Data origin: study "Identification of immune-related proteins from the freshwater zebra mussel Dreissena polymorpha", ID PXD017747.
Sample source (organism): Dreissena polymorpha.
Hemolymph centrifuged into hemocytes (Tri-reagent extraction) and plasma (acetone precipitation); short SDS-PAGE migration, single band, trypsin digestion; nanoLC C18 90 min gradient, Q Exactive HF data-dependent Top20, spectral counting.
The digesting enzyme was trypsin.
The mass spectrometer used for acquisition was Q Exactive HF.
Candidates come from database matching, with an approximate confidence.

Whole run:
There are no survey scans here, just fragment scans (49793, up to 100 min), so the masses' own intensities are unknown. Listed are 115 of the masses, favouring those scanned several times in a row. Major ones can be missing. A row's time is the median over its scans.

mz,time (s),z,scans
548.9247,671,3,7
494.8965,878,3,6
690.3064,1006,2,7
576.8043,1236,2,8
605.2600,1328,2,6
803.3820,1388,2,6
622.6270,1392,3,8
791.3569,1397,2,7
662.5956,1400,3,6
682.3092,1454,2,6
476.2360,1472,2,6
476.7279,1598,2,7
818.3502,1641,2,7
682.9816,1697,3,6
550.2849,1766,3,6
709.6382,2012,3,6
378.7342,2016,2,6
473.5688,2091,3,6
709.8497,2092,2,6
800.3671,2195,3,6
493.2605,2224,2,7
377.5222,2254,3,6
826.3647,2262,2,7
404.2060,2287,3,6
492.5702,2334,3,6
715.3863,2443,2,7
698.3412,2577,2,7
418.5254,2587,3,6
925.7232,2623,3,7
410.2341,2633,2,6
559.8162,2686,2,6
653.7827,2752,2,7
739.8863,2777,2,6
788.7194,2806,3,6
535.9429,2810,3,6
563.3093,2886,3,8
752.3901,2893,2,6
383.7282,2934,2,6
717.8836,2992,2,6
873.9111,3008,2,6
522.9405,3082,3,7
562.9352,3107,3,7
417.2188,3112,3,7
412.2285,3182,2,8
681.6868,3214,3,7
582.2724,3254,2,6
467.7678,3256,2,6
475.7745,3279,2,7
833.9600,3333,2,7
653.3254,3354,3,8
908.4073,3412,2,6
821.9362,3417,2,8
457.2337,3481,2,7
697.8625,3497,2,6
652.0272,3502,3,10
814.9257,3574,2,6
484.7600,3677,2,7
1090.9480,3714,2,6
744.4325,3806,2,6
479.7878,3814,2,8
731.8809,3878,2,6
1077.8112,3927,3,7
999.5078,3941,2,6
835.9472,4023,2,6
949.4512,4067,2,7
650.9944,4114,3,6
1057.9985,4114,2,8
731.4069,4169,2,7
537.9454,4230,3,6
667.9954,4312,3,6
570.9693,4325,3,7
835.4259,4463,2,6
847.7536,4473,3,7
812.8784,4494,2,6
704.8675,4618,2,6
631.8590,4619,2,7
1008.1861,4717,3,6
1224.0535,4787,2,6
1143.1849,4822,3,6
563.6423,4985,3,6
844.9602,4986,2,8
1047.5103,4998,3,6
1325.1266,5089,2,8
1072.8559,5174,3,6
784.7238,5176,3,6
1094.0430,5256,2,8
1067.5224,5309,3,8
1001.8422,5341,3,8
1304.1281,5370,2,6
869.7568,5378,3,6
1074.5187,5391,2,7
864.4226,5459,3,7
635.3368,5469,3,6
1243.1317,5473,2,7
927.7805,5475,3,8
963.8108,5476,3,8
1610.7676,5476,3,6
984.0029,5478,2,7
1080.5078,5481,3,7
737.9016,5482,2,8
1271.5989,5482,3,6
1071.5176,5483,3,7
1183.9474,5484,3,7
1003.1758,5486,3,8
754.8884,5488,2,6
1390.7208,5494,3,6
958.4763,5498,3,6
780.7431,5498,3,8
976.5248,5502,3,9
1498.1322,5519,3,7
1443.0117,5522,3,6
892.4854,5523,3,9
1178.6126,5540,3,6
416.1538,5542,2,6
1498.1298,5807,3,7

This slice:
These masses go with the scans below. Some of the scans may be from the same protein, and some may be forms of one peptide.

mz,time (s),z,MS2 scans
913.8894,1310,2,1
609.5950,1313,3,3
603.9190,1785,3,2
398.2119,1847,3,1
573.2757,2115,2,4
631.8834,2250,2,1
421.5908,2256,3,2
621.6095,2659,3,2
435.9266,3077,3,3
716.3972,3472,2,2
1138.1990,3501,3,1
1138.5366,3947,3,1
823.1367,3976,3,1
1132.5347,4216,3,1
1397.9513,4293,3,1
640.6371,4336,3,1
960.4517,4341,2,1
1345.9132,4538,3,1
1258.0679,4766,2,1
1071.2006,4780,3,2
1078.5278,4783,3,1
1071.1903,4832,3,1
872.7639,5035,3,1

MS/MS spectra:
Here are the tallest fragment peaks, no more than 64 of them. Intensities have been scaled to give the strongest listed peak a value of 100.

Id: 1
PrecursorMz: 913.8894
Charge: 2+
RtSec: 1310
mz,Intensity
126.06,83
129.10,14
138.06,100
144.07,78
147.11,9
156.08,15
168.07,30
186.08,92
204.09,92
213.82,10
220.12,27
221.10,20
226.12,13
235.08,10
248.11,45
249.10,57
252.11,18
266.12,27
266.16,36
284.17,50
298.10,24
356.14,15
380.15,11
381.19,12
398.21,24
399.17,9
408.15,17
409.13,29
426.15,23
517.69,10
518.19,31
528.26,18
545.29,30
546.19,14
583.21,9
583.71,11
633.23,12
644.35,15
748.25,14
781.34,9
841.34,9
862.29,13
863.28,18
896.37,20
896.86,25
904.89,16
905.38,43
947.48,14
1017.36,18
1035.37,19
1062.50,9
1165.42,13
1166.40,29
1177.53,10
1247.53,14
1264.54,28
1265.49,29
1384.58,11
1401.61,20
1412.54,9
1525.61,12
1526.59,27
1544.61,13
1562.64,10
Ion assignments:
y1-H2O: 129.10
y1: 147.11
b2-H2O: 248.11
b2-NH3: 249.10
internal NH: 252.11
b2: 266.12
y2-H2O: 266.16
y2: 284.17
internal HC[Carbamidomethyl]: 298.10
y3-NH3: 381.19
y3: 398.21
internal FNH: 399.17
b3-H2O: 408.15
b3-NH3: 409.13
b3: 426.15
b9-H2O 2+: 517.69
b9-NH3 2+: 518.19
y4-NH3: 528.26
y4: 545.29
b4-NH3: 546.19
b10-H2O 2+: 583.21
b10-NH3 2+: 583.71
b5-NH3: 633.23
y5: 644.35
b6-NH3: 748.25
y13 2+: 781.34
y14-NH3 2+: 841.34
b7-H2O: 862.29
b7-NH3: 863.28
prec-H2O 2+: 904.89
prec-NH3 2+: 905.38
y8: 947.48
b9-NH3: 1035.37
y9: 1062.50
b10-H2O: 1165.42
b10-NH3: 1166.40
y10: 1177.53
y11-NH3: 1247.53
y11: 1264.54
b11-NH3: 1265.49
y12-NH3: 1384.58
y12: 1401.61
b12-NH3: 1412.54
b13-H2O: 1525.61
b13-NH3: 1526.59
y13-NH3: 1544.61
Candidate: QHC[Carbamidomethyl]HSDDTAMVFNHK
Assignment confidence: 99%
Could also be: nothing close

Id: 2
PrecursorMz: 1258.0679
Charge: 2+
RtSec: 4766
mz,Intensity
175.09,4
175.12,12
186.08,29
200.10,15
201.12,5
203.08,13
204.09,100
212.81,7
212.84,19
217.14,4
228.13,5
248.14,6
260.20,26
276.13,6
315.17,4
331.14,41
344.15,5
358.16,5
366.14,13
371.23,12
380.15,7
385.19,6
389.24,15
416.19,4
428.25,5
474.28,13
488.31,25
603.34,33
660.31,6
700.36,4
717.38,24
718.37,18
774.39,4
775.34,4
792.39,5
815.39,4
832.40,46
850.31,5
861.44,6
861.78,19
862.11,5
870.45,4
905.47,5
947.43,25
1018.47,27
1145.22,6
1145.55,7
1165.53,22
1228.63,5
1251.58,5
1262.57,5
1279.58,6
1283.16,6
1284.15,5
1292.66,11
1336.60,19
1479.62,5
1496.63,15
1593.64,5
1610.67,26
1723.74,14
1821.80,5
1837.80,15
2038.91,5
Ion assignments:
a2: 175.09
internal AQ: 200.10
internal SL: 201.12
b2: 203.08
internal LN: 228.13
internal QF-CO: 248.14
y2: 260.20
internal QF: 276.13
internal SLN: 315.17
b3: 331.14
internal DVE: 344.15
y3-H2O: 371.23
y3: 389.24
internal SLNL: 428.25
y4: 488.31
y5: 603.34
b6-H2O: 660.31
y6-NH3: 700.36
y6: 717.38
b7-NH3: 775.34
y7: 832.40
y8: 947.43
y9: 1018.47
y10: 1165.53
y11: 1279.58
y12: 1336.60
y13-NH3: 1479.62
y13: 1496.63
y14-NH3: 1593.64
y14: 1610.67
y15: 1723.74
y16: 1837.80
Candidate: MAQFSLNLNC[Carbamidomethyl]GNFADN[Deamidated]NDVELK
Assignment confidence: 55%
Could also be: MAQFSLNLNC[Carbamidomethyl]GNFADNN[Deamidated]DVELK (confidence 45%)
Positional isomers that this scan does not fully resolve.

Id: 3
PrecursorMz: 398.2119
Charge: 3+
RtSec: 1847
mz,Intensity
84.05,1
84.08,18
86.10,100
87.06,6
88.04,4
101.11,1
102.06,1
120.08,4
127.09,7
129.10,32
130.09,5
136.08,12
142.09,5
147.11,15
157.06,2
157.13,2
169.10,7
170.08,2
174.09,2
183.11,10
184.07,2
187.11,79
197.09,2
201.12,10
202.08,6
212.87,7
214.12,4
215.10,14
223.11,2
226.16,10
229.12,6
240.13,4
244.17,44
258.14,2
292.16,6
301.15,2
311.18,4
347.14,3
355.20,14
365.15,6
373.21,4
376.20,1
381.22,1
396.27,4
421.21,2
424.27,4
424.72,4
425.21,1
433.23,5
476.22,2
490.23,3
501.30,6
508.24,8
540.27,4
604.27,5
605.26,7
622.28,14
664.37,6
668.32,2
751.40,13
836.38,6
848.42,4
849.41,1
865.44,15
Ion assignments:
Imm-E-H2O: 84.05
Imm-K-NH3: 84.08
Imm-L/I: 86.10
Imm-N: 87.06
Imm-D: 88.04
Imm-K: 101.11
Imm-E: 102.06
y1-H2O: 129.10
y1-NH3: 130.09
Imm-Y: 136.08
y1: 147.11
internal NS-CO: 174.09
internal NS-H2O: 184.07
y3 2+: 187.11
a2: 201.12
internal NS: 202.08
internal VN: 214.12
internal DV: 215.10
y2-H2O: 226.16
b2: 229.12
internal KE-H2O: 240.13
y2: 244.17
internal KE: 258.14
internal YK: 292.16
internal VNS: 301.15
internal NSY-H2O: 347.14
y3-H2O: 355.20
internal NSY: 365.15
y3: 373.21
y6 2+: 376.20
internal YKE: 421.21
y7-NH3 2+: 424.72
y7 2+: 433.23
y4: 501.30
internal SYKE: 508.24
y9 2+: 540.27
y5: 664.37
y6: 751.40
y7-NH3: 848.42
y7: 865.44
Candidate: LDVNSYKEPK
Assignment confidence: 99%
Could also be: nothing close

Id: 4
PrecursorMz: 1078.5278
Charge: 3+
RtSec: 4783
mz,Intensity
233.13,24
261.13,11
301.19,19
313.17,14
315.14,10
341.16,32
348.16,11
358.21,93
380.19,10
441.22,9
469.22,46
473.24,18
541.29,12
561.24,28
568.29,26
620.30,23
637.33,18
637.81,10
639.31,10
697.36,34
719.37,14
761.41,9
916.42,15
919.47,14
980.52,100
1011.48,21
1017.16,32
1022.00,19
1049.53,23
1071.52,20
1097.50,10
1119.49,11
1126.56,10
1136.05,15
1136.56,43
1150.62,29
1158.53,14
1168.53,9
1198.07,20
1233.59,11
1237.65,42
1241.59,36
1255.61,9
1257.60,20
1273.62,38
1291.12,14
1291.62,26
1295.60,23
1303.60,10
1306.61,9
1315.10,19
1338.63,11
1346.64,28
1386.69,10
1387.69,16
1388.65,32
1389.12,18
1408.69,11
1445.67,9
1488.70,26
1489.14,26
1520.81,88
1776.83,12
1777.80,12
Ion assignments: none
Candidate: unidentified

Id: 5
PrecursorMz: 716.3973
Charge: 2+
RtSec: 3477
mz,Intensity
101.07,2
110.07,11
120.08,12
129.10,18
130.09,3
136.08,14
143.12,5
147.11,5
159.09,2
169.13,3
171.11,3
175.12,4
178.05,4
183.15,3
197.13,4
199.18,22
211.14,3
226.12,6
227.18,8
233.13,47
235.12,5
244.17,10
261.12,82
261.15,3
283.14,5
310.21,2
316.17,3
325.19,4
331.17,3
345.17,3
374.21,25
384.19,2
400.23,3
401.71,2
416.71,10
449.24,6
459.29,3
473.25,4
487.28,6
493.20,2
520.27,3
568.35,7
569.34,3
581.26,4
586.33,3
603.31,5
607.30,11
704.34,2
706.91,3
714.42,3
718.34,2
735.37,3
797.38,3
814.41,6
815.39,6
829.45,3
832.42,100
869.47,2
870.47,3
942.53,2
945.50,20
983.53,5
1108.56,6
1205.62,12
Ion assignments:
Imm-Q: 101.07
y1-H2O: 129.10
y1-NH3: 130.09
Imm-Y: 136.08
y1: 147.11
internal LP-CO: 183.15
a2: 199.18
internal LP: 211.14
internal PQ: 226.12
b2: 227.18
internal PY-CO: 233.13
internal PY: 261.12
internal LPY: 374.21
internal PQSA: 384.19
y8 2+: 416.71
y4: 449.24
y9 2+: 473.25
y5: 520.27
y11 2+: 603.31
y6: 607.30
y7-NH3: 718.34
y7: 735.37
y8-H2O: 814.41
y8-NH3: 815.39
y8: 832.42
y9: 945.50
y10: 1108.56
y11: 1205.62
Candidate: ILPYLPQSANTSK
Assignment confidence: 99%
Could also be: nothing close

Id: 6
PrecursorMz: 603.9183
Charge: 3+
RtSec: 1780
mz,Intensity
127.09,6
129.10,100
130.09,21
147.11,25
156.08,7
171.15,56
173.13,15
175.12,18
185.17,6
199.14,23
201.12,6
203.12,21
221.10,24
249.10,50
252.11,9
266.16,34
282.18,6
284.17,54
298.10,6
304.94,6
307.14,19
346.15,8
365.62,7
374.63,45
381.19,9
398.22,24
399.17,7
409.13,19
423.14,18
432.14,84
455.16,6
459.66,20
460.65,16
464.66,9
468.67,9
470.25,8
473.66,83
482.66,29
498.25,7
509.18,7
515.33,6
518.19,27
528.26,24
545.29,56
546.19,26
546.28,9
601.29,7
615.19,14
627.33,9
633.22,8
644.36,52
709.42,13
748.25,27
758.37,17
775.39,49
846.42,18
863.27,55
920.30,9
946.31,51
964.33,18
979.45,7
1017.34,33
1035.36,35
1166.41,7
Compared with scan 1, the neutral mass is about 17.03 Da lighter. Recurring here: that scan's y1, y2, y3, y4 and y5. Shifted by that mass: that scan's b2 to 249.10, b3 to 409.13.
Ion assignments:
y1-H2O: 129.10
y1-NH3: 130.09
y1: 147.11
a2: 221.10
b2: 249.10
internal NH: 252.11
y2-H2O: 266.16
y2: 284.17
internal HC[Carbamidomethyl]: 298.10
b6-H2O 2+: 365.62
b6 2+: 374.63
y3-NH3: 381.19
y3: 398.22
b3: 409.13
b7-H2O 2+: 423.14
b7 2+: 432.14
b8-H2O 2+: 473.66
b8 2+: 482.66
internal VFNH: 498.25
b9-H2O 2+: 509.18
b9 2+: 518.19
y4-NH3: 528.26
y4: 545.29
b4: 546.19
y5-NH3: 627.33
b5: 633.22
y5: 644.36
b6: 748.25
y6-NH3: 758.37
y6: 775.39
y7: 846.42
b7: 863.27
b8-H2O: 946.31
b8: 964.33
b9-H2O: 1017.34
b9: 1035.36
b10: 1166.41
Candidate: [Gln->pyro-Glu]-QHC[Carbamidomethyl]HSDDTAMVFNHK
Assignment confidence: 99%
Could also be: nothing close

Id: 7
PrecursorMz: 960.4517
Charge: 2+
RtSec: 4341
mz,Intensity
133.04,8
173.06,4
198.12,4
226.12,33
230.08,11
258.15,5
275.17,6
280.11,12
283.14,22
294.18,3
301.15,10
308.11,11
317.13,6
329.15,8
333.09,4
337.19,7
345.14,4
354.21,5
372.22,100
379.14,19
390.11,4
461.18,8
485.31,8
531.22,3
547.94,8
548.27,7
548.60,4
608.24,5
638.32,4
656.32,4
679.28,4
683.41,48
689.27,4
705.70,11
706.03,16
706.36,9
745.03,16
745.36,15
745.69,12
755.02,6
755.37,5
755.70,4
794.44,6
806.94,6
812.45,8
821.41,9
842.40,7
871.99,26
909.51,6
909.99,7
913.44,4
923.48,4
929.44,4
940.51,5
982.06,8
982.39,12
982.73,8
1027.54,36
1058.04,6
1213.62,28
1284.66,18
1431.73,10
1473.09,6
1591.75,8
Ion assignments:
Imm-C(cam): 133.04
b2: 173.06
internal PQ-CO: 198.12
internal PQ: 226.12
b3: 230.08
y2-NH3: 258.15
y2: 275.17
internal C[Carbamidomethyl]F-CO: 280.11
a4: 301.15
internal C[Carbamidomethyl]F: 308.11
internal GVC[Carbamidomethyl]: 317.13
b4: 329.15
internal SQE: 345.14
y3-H2O: 354.21
y3: 372.22
internal C[Carbamidomethyl]FA: 379.14
y4: 485.31
internal WSQE: 531.22
y6: 683.41
b7-H2O: 689.27
y7-H2O: 794.44
y7: 812.45
y8-NH3: 923.48
y8: 940.51
y9: 1027.54
y10: 1213.62
y11: 1284.66
y12: 1431.73
y13: 1591.75
Candidate: GDGVC[Carbamidomethyl]FAWSQEPTLPQK
Assignment confidence: 99%
Could also be: nothing close

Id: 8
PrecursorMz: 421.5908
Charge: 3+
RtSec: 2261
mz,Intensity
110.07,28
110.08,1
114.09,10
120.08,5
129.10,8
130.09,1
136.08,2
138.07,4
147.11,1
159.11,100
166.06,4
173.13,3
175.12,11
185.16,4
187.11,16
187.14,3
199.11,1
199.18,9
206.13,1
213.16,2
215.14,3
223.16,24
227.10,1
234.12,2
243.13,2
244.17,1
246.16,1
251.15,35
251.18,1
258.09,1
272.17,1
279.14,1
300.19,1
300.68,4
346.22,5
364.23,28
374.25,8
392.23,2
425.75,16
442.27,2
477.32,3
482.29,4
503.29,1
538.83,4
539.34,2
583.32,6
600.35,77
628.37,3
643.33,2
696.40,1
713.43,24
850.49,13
Ion assignments:
Imm-H: 110.07
a2: 159.11
y1: 175.12
internal VL-CO: 185.16
b2: 187.11
internal PE-CO: 199.11
internal VL: 213.16
internal IH-CO: 223.16
internal PE: 227.10
y2: 246.16
internal IH: 251.15
b3: 300.19
y5 2+: 300.68
internal LIH: 364.23
y3: 374.25
y7 2+: 425.75
internal LIHL: 477.32
y8 2+: 482.29
y4: 503.29
y9 2+: 538.83
y5-NH3: 583.32
y5: 600.35
y6-NH3: 696.40
y6: 713.43
y7: 850.49
Candidate: SVLIHLPEKAR
Assignment confidence: 99%
Could also be: nothing close

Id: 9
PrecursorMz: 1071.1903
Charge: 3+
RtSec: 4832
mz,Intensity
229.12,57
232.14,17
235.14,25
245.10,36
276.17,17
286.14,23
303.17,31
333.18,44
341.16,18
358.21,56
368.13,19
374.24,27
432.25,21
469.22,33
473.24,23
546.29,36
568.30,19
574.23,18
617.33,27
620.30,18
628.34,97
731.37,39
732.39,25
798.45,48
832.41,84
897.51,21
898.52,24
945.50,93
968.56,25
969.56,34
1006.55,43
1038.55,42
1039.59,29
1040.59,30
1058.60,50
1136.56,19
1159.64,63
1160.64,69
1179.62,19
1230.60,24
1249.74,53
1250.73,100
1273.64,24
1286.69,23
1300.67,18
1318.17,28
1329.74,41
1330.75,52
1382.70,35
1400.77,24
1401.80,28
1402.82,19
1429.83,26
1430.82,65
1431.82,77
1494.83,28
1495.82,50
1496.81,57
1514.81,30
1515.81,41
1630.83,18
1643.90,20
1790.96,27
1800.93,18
Ion assignments:
y4: 358.21
y5: 473.24
y6: 620.30
y12: 1136.56
y25 2+: 1230.60
Candidate: ALPGWQVSGGNVDLTC[Carbamidomethyl]GIIHSGSSVVFDGPGK
Assignment confidence: 60%
Could also be: nothing close

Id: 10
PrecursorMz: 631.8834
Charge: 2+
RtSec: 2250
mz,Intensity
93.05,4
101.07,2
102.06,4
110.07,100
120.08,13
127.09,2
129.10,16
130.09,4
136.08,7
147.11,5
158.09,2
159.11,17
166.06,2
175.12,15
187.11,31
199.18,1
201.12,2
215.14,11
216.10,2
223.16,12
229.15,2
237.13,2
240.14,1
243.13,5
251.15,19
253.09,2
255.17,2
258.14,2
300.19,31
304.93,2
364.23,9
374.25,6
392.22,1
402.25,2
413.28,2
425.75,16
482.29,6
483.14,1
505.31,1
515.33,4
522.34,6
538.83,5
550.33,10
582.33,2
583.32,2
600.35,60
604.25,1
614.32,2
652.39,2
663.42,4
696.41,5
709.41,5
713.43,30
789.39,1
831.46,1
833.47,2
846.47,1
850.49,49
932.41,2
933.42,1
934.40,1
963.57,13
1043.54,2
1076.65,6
Same neutral mass as scan 8, in a different charge state and at about the same time. Recurring here: scan 8's y1, y3, y5, y6, y7, y7 2+, y8 2+ and y9 2+.
Ion assignments:
Imm-E: 102.06
Imm-H: 110.07
y1-NH3: 158.09
a2: 159.11
y1: 175.12
b2: 187.11
internal IH-CO: 223.16
internal IH: 251.15
internal EK: 258.14
b3: 300.19
internal LIH: 364.23
y3: 374.25
b4: 413.28
y7 2+: 425.75
y8 2+: 482.29
a5: 522.34
y9 2+: 538.83
b5: 550.33
y5-H2O: 582.33
y5-NH3: 583.32
y5: 600.35
b6: 663.42
y6-NH3: 696.41
y6: 713.43
y7-NH3: 833.47
y7: 850.49
y8: 963.57
y9: 1076.65
Candidate: SVLIHLPEKAR
Assignment confidence: 99%
Could also be: nothing close

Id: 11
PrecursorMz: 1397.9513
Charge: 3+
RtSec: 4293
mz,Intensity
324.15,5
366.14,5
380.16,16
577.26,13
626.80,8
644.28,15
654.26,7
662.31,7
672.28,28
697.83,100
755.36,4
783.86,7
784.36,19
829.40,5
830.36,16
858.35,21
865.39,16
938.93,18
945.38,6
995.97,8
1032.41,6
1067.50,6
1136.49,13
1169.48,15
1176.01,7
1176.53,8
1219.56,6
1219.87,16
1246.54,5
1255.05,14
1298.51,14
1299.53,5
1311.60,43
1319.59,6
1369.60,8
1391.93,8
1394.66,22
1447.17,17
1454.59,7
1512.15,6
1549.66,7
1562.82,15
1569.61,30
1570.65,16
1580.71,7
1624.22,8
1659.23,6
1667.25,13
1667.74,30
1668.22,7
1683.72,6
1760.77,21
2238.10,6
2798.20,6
Ion assignments:
internal HW: 324.15
y9 2+: 577.26
y10 2+: 626.80
a6: 644.28
b6-H2O: 654.26
y11 2+: 662.31
b6: 672.28
y12 2+: 697.83
y13 2+: 755.36
y14 2+: 783.86
y14 2+ 13C: 784.36
y7-NH3: 829.40
a7: 830.36
b7: 858.35
y15 2+: 865.39
y16 2+: 938.93
b8: 945.38
b9: 1032.41
y19 2+: 1067.50
y9-NH3: 1136.49
b10: 1169.48
y21 2+: 1176.01
y23-NH3 2+: 1246.54
y23 2+: 1255.05
b11: 1298.51
y24 2+: 1311.60
prec-NH3 3+: 1391.93
y12: 1394.66
y27 2+: 1447.17
b13: 1454.59
y14-NH3: 1549.66
b14: 1569.61
y31 2+: 1667.25
Candidate: SFGQDHWSSHEGVDIGTGC[Carbamidomethyl]GSLFYGDAAVFC[Carbamidomethyl]ENTGNRR with an M+1 precursor
Assignment confidence: 99%
Could also be: nothing close

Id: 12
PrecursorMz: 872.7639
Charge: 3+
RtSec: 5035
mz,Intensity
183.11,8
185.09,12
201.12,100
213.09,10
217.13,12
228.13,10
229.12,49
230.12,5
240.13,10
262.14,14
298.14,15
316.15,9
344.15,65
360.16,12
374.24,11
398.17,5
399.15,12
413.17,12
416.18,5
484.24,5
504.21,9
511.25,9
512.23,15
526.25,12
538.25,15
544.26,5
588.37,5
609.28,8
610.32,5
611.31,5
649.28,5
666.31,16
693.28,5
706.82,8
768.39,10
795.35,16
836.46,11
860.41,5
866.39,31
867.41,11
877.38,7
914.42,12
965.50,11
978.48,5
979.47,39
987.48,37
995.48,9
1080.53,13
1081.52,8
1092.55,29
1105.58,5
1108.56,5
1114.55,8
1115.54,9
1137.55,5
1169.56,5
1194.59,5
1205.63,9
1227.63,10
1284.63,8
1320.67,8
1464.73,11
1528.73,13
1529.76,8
Ion assignments: none
Candidate: none found

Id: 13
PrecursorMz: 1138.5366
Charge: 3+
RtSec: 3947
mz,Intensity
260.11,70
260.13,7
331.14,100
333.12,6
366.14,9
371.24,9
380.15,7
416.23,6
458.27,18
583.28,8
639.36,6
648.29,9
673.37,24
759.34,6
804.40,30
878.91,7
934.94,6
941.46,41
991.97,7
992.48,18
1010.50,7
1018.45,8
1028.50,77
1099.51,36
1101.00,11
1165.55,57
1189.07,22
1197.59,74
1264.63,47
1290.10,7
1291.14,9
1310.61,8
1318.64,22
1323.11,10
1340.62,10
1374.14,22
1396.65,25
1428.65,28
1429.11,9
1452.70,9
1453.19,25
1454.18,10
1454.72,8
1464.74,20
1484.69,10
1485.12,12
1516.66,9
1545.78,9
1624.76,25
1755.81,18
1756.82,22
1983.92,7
Ion assignments:
b2: 260.11
b3: 331.14
internal GM[Oxidation]Q: 333.12
y3: 371.24
y4: 458.27
y10 2+: 583.28
b6: 648.29
y6: 673.37
y7: 804.40
y16 2+: 934.94
y8: 941.46
y17 2+: 991.97
y17 2+ 13C: 992.48
y9-H2O: 1010.50
b10: 1018.45
y9: 1028.50
y19 2+: 1099.51
y10: 1165.55
y21-NH3 2+: 1189.07
y21 2+: 1197.59
y11: 1264.63
y23 2+: 1290.10
y24 2+: 1318.64
y25-NH3 2+: 1374.14
y13: 1464.74
y27 2+: 1484.69
y14: 1624.76
y15: 1755.81
y15 13C: 1756.82
Candidate: MQALGM[Oxidation]QGGQPVSQNLMC[Carbamidomethyl]SIVHSHMSQSPVR with an M+2 precursor
Assignment confidence: 99%
Could also be: nothing close

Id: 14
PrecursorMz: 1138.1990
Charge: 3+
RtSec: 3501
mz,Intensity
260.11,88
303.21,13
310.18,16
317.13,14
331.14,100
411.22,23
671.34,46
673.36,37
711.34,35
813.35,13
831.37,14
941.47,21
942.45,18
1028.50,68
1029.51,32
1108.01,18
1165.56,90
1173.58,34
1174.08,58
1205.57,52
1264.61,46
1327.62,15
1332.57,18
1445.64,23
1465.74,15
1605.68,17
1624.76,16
Ion assignments:
b2: 260.11
internal GMQ: 317.13
b3: 331.14
y6: 673.36
y8: 941.47
y9: 1028.50
y10: 1165.56
y21-CH4SO 2+: 1173.58
y21-CH4SO 2+ 13C: 1174.08
y21 2+: 1205.57
y11: 1264.61
y14: 1624.76
Candidate: MQALGMQGGQPVSQNLM[Oxidation]C[Carbamidomethyl]SIVHSHMSQSPVR with an M+1 precursor
Assignment confidence: 75%
Could also be: nothing close

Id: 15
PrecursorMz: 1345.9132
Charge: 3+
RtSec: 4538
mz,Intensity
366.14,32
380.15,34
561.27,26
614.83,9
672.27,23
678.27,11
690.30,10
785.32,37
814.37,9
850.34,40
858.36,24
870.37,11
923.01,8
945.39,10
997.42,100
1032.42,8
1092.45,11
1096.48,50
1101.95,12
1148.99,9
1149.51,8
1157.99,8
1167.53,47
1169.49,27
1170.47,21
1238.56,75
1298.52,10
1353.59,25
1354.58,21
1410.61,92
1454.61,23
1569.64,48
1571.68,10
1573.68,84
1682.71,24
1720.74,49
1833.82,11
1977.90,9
Ion assignments:
y5: 561.27
b6: 672.27
b12 2+: 678.27
y6: 690.30
b14 2+: 785.32
y7: 850.34
b7: 858.36
b16 2+: 870.37
b8: 945.39
y8: 997.42
b9: 1032.42
b21-H2O 2+: 1092.45
y9: 1096.48
b22-H2O 2+: 1148.99
y10-H2O: 1149.51
b22 2+: 1157.99
y10: 1167.53
b10: 1169.49
y11: 1238.56
b11: 1298.52
y12: 1353.59
y13: 1410.61
b13: 1454.61
b14: 1569.64
y14: 1573.68
b15: 1682.71
y15: 1720.74
y16: 1833.82
y18: 1977.90
Candidate: SFGQDHWSSHEGVDIGTGC[Carbamidomethyl]GSLFYGDAAVFC[Carbamidomethyl]ENTGNR with an M+1 precursor
Assignment confidence: 99%
Could also be: nothing close

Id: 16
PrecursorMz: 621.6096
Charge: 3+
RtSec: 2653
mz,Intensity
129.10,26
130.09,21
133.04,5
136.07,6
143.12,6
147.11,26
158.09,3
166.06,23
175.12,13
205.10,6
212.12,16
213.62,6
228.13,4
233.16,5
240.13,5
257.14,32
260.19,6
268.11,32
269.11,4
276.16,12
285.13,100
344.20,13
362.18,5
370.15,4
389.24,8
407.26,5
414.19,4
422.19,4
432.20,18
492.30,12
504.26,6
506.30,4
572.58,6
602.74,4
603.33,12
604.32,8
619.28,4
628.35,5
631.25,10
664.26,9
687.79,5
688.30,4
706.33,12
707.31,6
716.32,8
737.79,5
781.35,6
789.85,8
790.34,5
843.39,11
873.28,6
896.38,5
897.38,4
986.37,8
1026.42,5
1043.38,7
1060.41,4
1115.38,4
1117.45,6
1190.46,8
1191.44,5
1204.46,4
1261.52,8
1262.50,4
Ion assignments:
y1-H2O: 129.10
y1-NH3: 130.09
Imm-C(cam): 133.04
y1: 147.11
internal FG: 205.10
internal GLG: 228.13
a2: 257.14
y2: 276.16
b2: 285.13
y3: 389.24
b3-H2O: 414.19
y7 2+: 422.19
b3: 432.20
y4: 504.26
y16 3+: 572.58
y11 2+: 602.74
y5: 619.28
y12 2+: 631.25
y13 2+: 687.79
y6-H2O: 688.30
y6: 706.33
y14-H2O 2+: 707.31
y14 2+: 716.32
b14 2+: 737.79
y15 2+: 789.85
y7: 843.39
y8-NH3: 986.37
y10: 1117.45
y12: 1261.52
Candidate: FHFGLGSGGC[Carbamidomethyl]HSDDIEK
Assignment confidence: 99%
Could also be: nothing close

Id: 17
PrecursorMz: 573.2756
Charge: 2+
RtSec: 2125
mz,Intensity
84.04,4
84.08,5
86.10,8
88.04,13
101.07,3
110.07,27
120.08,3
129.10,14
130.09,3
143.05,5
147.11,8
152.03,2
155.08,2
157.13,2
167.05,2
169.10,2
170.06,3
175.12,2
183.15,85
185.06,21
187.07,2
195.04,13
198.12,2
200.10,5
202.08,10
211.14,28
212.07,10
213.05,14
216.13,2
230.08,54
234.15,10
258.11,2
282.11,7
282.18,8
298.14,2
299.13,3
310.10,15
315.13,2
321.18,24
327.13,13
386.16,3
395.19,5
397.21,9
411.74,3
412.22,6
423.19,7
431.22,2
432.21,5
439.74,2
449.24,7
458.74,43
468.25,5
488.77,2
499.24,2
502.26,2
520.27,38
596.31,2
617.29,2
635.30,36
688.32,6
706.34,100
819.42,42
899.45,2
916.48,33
Ion assignments:
Imm-Q-NH3: 84.04
Imm-K-NH3: 84.08
Imm-L/I: 86.10
a1: 88.04
Imm-Q: 101.07
y1-H2O: 129.10
y1-NH3: 130.09
y1: 147.11
internal PL-CO: 183.15
internal AD: 187.07
internal AQ: 200.10
a2: 202.08
internal PL: 211.14
b2-H2O: 212.07
b2-NH3: 213.05
y2-H2O: 216.13
b2: 230.08
y2: 234.15
internal ADA: 258.11
internal PLA: 282.18
a3: 299.13
b3-NH3: 310.10
internal DAQ: 315.13
y3: 321.18
b3: 327.13
internal ADAQ: 386.16
internal PLAD: 397.21
b4-NH3: 423.19
y4-H2O: 431.22
y4-NH3: 432.21
y4: 449.24
y9 2+: 458.74
internal PLADA: 468.25
y5-H2O: 502.26
y5: 520.27
internal PLADAQ: 596.31
y6-H2O: 617.29
y6: 635.30
y7-H2O: 688.32
y7: 706.34
y8: 819.42
y9-NH3: 899.45
y9: 916.48
Candidate: DNPLADAQSSK
Assignment confidence: 99%
Could also be: nothing close

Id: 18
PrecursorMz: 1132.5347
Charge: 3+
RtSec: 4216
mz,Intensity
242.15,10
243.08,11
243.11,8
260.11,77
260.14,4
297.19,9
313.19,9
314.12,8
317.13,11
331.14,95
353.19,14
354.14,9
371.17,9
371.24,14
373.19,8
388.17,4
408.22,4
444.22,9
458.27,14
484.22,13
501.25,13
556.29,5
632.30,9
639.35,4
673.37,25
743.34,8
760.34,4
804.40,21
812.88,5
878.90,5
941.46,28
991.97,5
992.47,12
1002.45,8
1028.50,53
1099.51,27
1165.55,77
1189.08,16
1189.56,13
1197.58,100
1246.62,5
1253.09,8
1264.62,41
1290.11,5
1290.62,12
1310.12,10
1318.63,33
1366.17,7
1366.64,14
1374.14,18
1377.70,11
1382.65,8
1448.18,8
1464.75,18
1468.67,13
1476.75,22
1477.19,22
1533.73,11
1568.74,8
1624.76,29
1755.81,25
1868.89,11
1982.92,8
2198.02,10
Ion assignments:
internal ALG: 242.15
b2-NH3: 243.08
internal QN: 243.11
b2: 260.11
internal QAL: 313.19
b3-NH3: 314.12
internal GMQ: 317.13
b3: 331.14
internal QGGQ: 371.17
y3: 371.24
internal ALGM: 373.19
b4: 444.22
y4: 458.27
b5-NH3: 484.22
b5: 501.25
b6: 632.30
internal PVSQNL: 639.35
y6: 673.37
b7: 760.34
y7: 804.40
y14 2+: 812.88
y8: 941.46
y17 2+: 991.97
b10: 1002.45
y9: 1028.50
b11: 1099.51
y10: 1165.55
y21-NH3 2+: 1189.08
y21 2+: 1197.58
y11-H2O: 1246.62
y22-NH3 2+: 1253.09
y11: 1264.62
y23 2+: 1290.11
y23 2+ 13C: 1290.62
y24-NH3 2+: 1310.12
y24 2+: 1318.63
y25-NH3 2+: 1374.14
y12: 1377.70
y25 2+: 1382.65
y26 2+: 1448.18
y13: 1464.75
y29 2+: 1568.74
y14: 1624.76
y15: 1755.81
y16: 1868.89
y17: 1982.92
y19: 2198.02
Candidate: MQALGMQGGQPVSQNLMC[Carbamidomethyl]SIVHSHMSQSPVR
Assignment confidence: 99%
Could also be: nothing close

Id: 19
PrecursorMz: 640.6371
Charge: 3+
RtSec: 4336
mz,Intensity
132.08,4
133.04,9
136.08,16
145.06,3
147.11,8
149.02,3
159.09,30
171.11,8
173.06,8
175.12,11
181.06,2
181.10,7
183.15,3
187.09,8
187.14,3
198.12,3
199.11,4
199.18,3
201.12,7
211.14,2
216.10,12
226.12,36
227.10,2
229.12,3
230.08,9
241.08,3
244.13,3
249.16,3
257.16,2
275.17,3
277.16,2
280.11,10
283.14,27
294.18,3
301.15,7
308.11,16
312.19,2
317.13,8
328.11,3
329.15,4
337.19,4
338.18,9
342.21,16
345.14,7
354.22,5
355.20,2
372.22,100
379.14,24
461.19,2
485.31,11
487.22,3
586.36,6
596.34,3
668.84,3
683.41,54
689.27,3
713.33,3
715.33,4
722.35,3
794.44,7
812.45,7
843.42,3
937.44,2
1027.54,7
Same neutral mass as scan 7, in a different charge state and at about the same time. Recurring here: that scan's b3, b4, y2, y3, y4, y6, y7 and y9.
Ion assignments:
Imm-C(cam): 133.04
a2: 145.06
y1: 147.11
Imm-W: 159.09
internal PT-CO: 171.11
b2: 173.06
internal PT-H2O: 181.10
internal LP-CO: 183.15
internal PQ-CO: 198.12
internal PT: 199.11
internal LP: 211.14
internal SQ: 216.10
internal PQ: 226.12
b3: 230.08
y2-H2O: 257.16
y2: 275.17
internal C[Carbamidomethyl]F-CO: 280.11
internal PTL-H2O: 294.18
a4: 301.15
internal C[Carbamidomethyl]F: 308.11
internal PTL: 312.19
internal GVC[Carbamidomethyl]: 317.13
b4: 329.15
y6 2+: 342.21
internal SQE: 345.14
y3-NH3: 355.20
y3: 372.22
internal C[Carbamidomethyl]FA: 379.14
y4: 485.31
y5: 586.36
y6: 683.41
b7-H2O: 689.27
y7-H2O: 794.44
y7: 812.45
y9: 1027.54
Candidate: GDGVC[Carbamidomethyl]FAWSQEPTLPQK
Assignment confidence: 99%
Could also be: nothing close

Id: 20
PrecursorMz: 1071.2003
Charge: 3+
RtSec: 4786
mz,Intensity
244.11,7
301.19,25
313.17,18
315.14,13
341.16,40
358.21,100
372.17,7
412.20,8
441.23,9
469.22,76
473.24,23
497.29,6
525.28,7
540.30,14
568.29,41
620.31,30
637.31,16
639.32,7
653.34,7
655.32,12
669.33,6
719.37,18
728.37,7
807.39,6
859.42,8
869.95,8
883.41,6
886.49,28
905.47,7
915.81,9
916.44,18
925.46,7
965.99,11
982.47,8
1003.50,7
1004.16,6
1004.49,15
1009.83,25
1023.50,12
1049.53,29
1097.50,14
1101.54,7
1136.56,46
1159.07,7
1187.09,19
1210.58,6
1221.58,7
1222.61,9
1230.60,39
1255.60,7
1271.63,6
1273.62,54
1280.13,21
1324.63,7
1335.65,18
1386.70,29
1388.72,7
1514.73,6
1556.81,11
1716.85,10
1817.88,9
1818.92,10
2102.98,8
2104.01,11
Ion assignments:
internal GW: 244.11
y3: 301.19
internal WQ: 315.14
internal PGW: 341.16
y4: 358.21
internal GWQ: 372.17
internal PGWQ: 469.22
y5: 473.24
a5: 497.29
b5: 525.28
internal PGWQV: 568.29
y6: 620.31
y13 2+: 637.31
b6: 653.34
internal PGWQVS: 655.32
y7: 719.37
y9: 905.47
y19 2+: 965.99
y30 3+: 1009.83
y20 2+: 1023.50
y11: 1049.53
b22-H2O 2+: 1101.54
y12: 1136.56
y24 2+: 1187.09
y25-H2O 2+: 1221.58
y25 2+: 1230.60
y13-H2O: 1255.60
y26-NH3 2+: 1271.63
y13: 1273.62
y26 2+: 1280.13
y27-NH3 2+: 1335.65
y14: 1386.70
y16: 1556.81
y17: 1716.85
y18: 1817.88
Candidate: ALPGWQVSGGNVDLTC[Carbamidomethyl]GIIHSGSSVVFDGPGK
Assignment confidence: 99%
Could also be: nothing close

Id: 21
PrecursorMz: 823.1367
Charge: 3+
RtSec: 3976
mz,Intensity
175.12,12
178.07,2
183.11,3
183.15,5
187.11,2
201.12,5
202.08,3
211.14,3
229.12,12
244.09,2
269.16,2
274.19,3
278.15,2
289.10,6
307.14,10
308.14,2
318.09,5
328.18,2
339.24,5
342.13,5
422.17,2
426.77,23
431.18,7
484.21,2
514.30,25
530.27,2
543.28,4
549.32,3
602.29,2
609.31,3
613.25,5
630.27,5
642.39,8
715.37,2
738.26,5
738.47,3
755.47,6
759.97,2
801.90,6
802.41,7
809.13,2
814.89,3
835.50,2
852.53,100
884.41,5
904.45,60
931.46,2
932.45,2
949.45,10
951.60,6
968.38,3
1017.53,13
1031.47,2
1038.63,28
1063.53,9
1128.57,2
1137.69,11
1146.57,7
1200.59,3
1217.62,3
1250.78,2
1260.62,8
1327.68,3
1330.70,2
Ion assignments:
y1: 175.12
internal PL-CO: 183.15
internal VS: 187.11
a2: 201.12
internal NS: 202.08
internal PL: 211.14
b2: 229.12
internal PK[Carbamyl]: 269.16
b3: 328.18
internal PLK: 339.24
y7 2+: 426.77
y4: 514.30
b10 2+: 609.31
y5: 642.39
y6: 755.47
y13 2+: 759.97
b7-H2O: 802.41
y7-NH3: 835.50
y7: 852.53
b8-H2O: 931.46
y8: 951.60
y9: 1038.63
y10: 1137.69
b10-NH3: 1200.59
b10: 1217.62
y11: 1250.78
b11: 1330.70
Candidate: LDVNSYKEPK[Carbamyl]LVSVPLKPIER
Assignment confidence: 90%
Could also be: nothing close

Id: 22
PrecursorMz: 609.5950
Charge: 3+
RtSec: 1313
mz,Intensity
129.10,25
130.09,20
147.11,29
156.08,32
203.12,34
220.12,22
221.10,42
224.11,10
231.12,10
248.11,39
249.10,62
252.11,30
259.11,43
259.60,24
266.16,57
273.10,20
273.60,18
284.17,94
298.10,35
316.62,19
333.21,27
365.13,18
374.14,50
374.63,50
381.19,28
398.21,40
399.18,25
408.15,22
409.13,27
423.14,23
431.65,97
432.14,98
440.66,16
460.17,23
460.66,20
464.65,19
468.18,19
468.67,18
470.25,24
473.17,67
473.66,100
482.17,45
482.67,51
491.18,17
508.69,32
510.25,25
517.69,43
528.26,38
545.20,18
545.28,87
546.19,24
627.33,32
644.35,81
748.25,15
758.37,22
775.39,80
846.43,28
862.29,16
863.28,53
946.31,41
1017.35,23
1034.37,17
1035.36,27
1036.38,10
Same neutral mass as scan 1, in a different charge state and at about the same time. Recurring here: scan 1's y1, y2, y3, y4 and y5.
Ion assignments:
y1-H2O: 129.10
y1-NH3: 130.09
y1: 147.11
internal MV-CO: 203.12
internal NH-CO: 224.11
internal MV: 231.12
b2-H2O: 248.11
b2-NH3: 249.10
internal NH: 252.11
y2-H2O: 266.16
b4-H2O 2+: 273.10
b4-NH3 2+: 273.60
y2: 284.17
internal HC[Carbamidomethyl]: 298.10
b5-H2O 2+: 316.62
b6-H2O 2+: 374.14
b6-NH3 2+: 374.63
y3-NH3: 381.19
y3: 398.21
internal FNH: 399.18
b3-H2O: 408.15
b3-NH3: 409.13
b7-H2O 2+: 431.65
b7-NH3 2+: 432.14
b7 2+: 440.66
b8-H2O 2+: 482.17
b8-NH3 2+: 482.67
b8 2+: 491.18
b9-H2O 2+: 517.69
y4-NH3: 528.26
b4-H2O: 545.20
y4: 545.28
b4-NH3: 546.19
y5-NH3: 627.33
y5: 644.35
b6-NH3: 748.25
y6-NH3: 758.37
y6: 775.39
y7: 846.43
b7-H2O: 862.29
b7-NH3: 863.28
b9-H2O: 1034.37
b9-NH3: 1035.36
Candidate: QHC[Carbamidomethyl]HSDDTAMVFNHK
Assignment confidence: 99%
Could also be: nothing close

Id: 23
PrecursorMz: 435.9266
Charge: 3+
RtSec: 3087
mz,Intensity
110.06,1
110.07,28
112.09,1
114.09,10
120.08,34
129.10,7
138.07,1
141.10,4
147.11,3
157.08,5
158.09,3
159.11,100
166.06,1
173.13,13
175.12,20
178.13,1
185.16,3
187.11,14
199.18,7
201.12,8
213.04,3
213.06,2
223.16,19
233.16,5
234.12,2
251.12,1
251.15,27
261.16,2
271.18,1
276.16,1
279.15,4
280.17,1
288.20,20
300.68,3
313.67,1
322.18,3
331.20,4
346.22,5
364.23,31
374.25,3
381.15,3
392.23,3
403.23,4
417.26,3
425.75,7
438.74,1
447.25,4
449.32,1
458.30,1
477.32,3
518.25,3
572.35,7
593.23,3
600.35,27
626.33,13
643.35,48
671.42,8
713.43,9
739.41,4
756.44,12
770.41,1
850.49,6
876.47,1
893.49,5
Compared with scan 10, this peptide measures about 43.01 Da heavier. The peaks in common include scan 10's b2 and y1. Moved by the same mass, divided by the ion's charge: that scan's y3 to 417.26, y5 to 643.35, y6 to 756.44, y7 to 893.49, y7 2+ to 447.25.
Ion assignments:
Imm-H: 110.07
Imm-R-NH3: 112.09
y1-NH3: 158.09
a2: 159.11
y1: 175.12
b2: 187.11
internal IH-CO: 223.16
internal IH: 251.15
y5-NH3 2+: 313.67
y5 2+: 322.18
internal LIH: 364.23
y3: 417.26
y7-NH3 2+: 438.74
y7 2+: 447.25
internal LIHL: 477.32
y5-NH3: 626.33
y5: 643.35
y6-NH3: 739.41
y6: 756.44
y7-NH3: 876.47
y7: 893.49
Candidate: SVLIHLPEK[Carbamyl]AR
Assignment confidence: 85%
Could also be: nothing close

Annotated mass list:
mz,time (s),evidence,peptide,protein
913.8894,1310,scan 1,QHC[Carbamidomethyl]HSDDTAMVFNHK,Reelin (A0A9D4RW06)
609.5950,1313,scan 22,QHC[Carbamidomethyl]HSDDTAMVFNHK,Reelin (A0A9D4RW06)
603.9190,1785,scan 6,[Gln->pyro-Glu]-QHC[Carbamidomethyl]HSDDTAMVFNHK,Reelin (A0A9D4RW06)
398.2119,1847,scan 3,LDVNSYKEPK,Reelin (A0A9D4RW06)
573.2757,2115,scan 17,DNPLADAQSSK,Reelin (A0A9D4RW06)
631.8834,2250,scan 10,SVLIHLPEKAR,Reelin (A0A9D4RW06)
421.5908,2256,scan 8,SVLIHLPEKAR,Reelin (A0A9D4RW06)
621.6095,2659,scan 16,FHFGLGSGGC[Carbamidomethyl]HSDDIEK,Reelin (A0A9D4RW06)
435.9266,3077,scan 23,SVLIHLPEK[Carbamyl]AR,Reelin (A0A9D4RW06)
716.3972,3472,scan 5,ILPYLPQSANTSK,Reelin (A0A9D4RW06)
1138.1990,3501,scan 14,MQALGMQGGQPVSQNLM[Oxidation]C[Carbamidomethyl]SIVHSHMSQSPVR with an M+1 precursor (uncertain),"Reelin (A0A9D4RW06), if the peptide is right"
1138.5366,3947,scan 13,MQALGM[Oxidation]QGGQPVSQNLMC[Carbamidomethyl]SIVHSHMSQSPVR with an M+2 precursor,Reelin (A0A9D4RW06)
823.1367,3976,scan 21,LDVNSYKEPK[Carbamyl]LVSVPLKPIER,Reelin (A0A9D4RW06)
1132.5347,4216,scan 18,MQALGMQGGQPVSQNLMC[Carbamidomethyl]SIVHSHMSQSPVR,Reelin (A0A9D4RW06)
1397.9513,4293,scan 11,SFGQDHWSSHEGVDIGTGC[Carbamidomethyl]GSLFYGDAAVFC[Carbamidomethyl]ENTGNRR with an M+1 precursor,Reelin (A0A9D4RW06)
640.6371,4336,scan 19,GDGVC[Carbamidomethyl]FAWSQEPTLPQK,Reelin (A0A9D4RW06)
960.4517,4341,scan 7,GDGVC[Carbamidomethyl]FAWSQEPTLPQK,Reelin (A0A9D4RW06)
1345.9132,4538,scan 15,SFGQDHWSSHEGVDIGTGC[Carbamidomethyl]GSLFYGDAAVFC[Carbamidomethyl]ENTGNR with an M+1 precursor,Reelin (A0A9D4RW06)
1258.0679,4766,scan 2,MAQFSLNLNC[Carbamidomethyl]GNFADN[Deamidated]NDVELK (site uncertain),Reelin (A0A9D4RW06)
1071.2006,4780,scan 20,ALPGWQVSGGNVDLTC[Carbamidomethyl]GIIHSGSSVVFDGPGK,Reelin (A0A9D4RW06)
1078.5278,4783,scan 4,unknown,-
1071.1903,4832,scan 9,ALPGWQVSGGNVDLTC[Carbamidomethyl]GIIHSGSSVVFDGPGK (uncertain),"Reelin (A0A9D4RW06), if the peptide is right"
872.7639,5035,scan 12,unknown,-

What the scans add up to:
- Scans 1, 2, 3, 5, 6, 7, 8, 10, 11, 13, 15, 16, 17, 18, 19, 20, 21, 22 and 23: 13 peptides of Reelin (DPMN_004902, A0A9D4RW06). These scans cover residues 96-126, 198-235, 296-323, 419-429, 491-505, 537-568, 587-603, 624-644, 672-684 and 687-708 of its 1178 residues. Scans 9 and 14 may belong here too.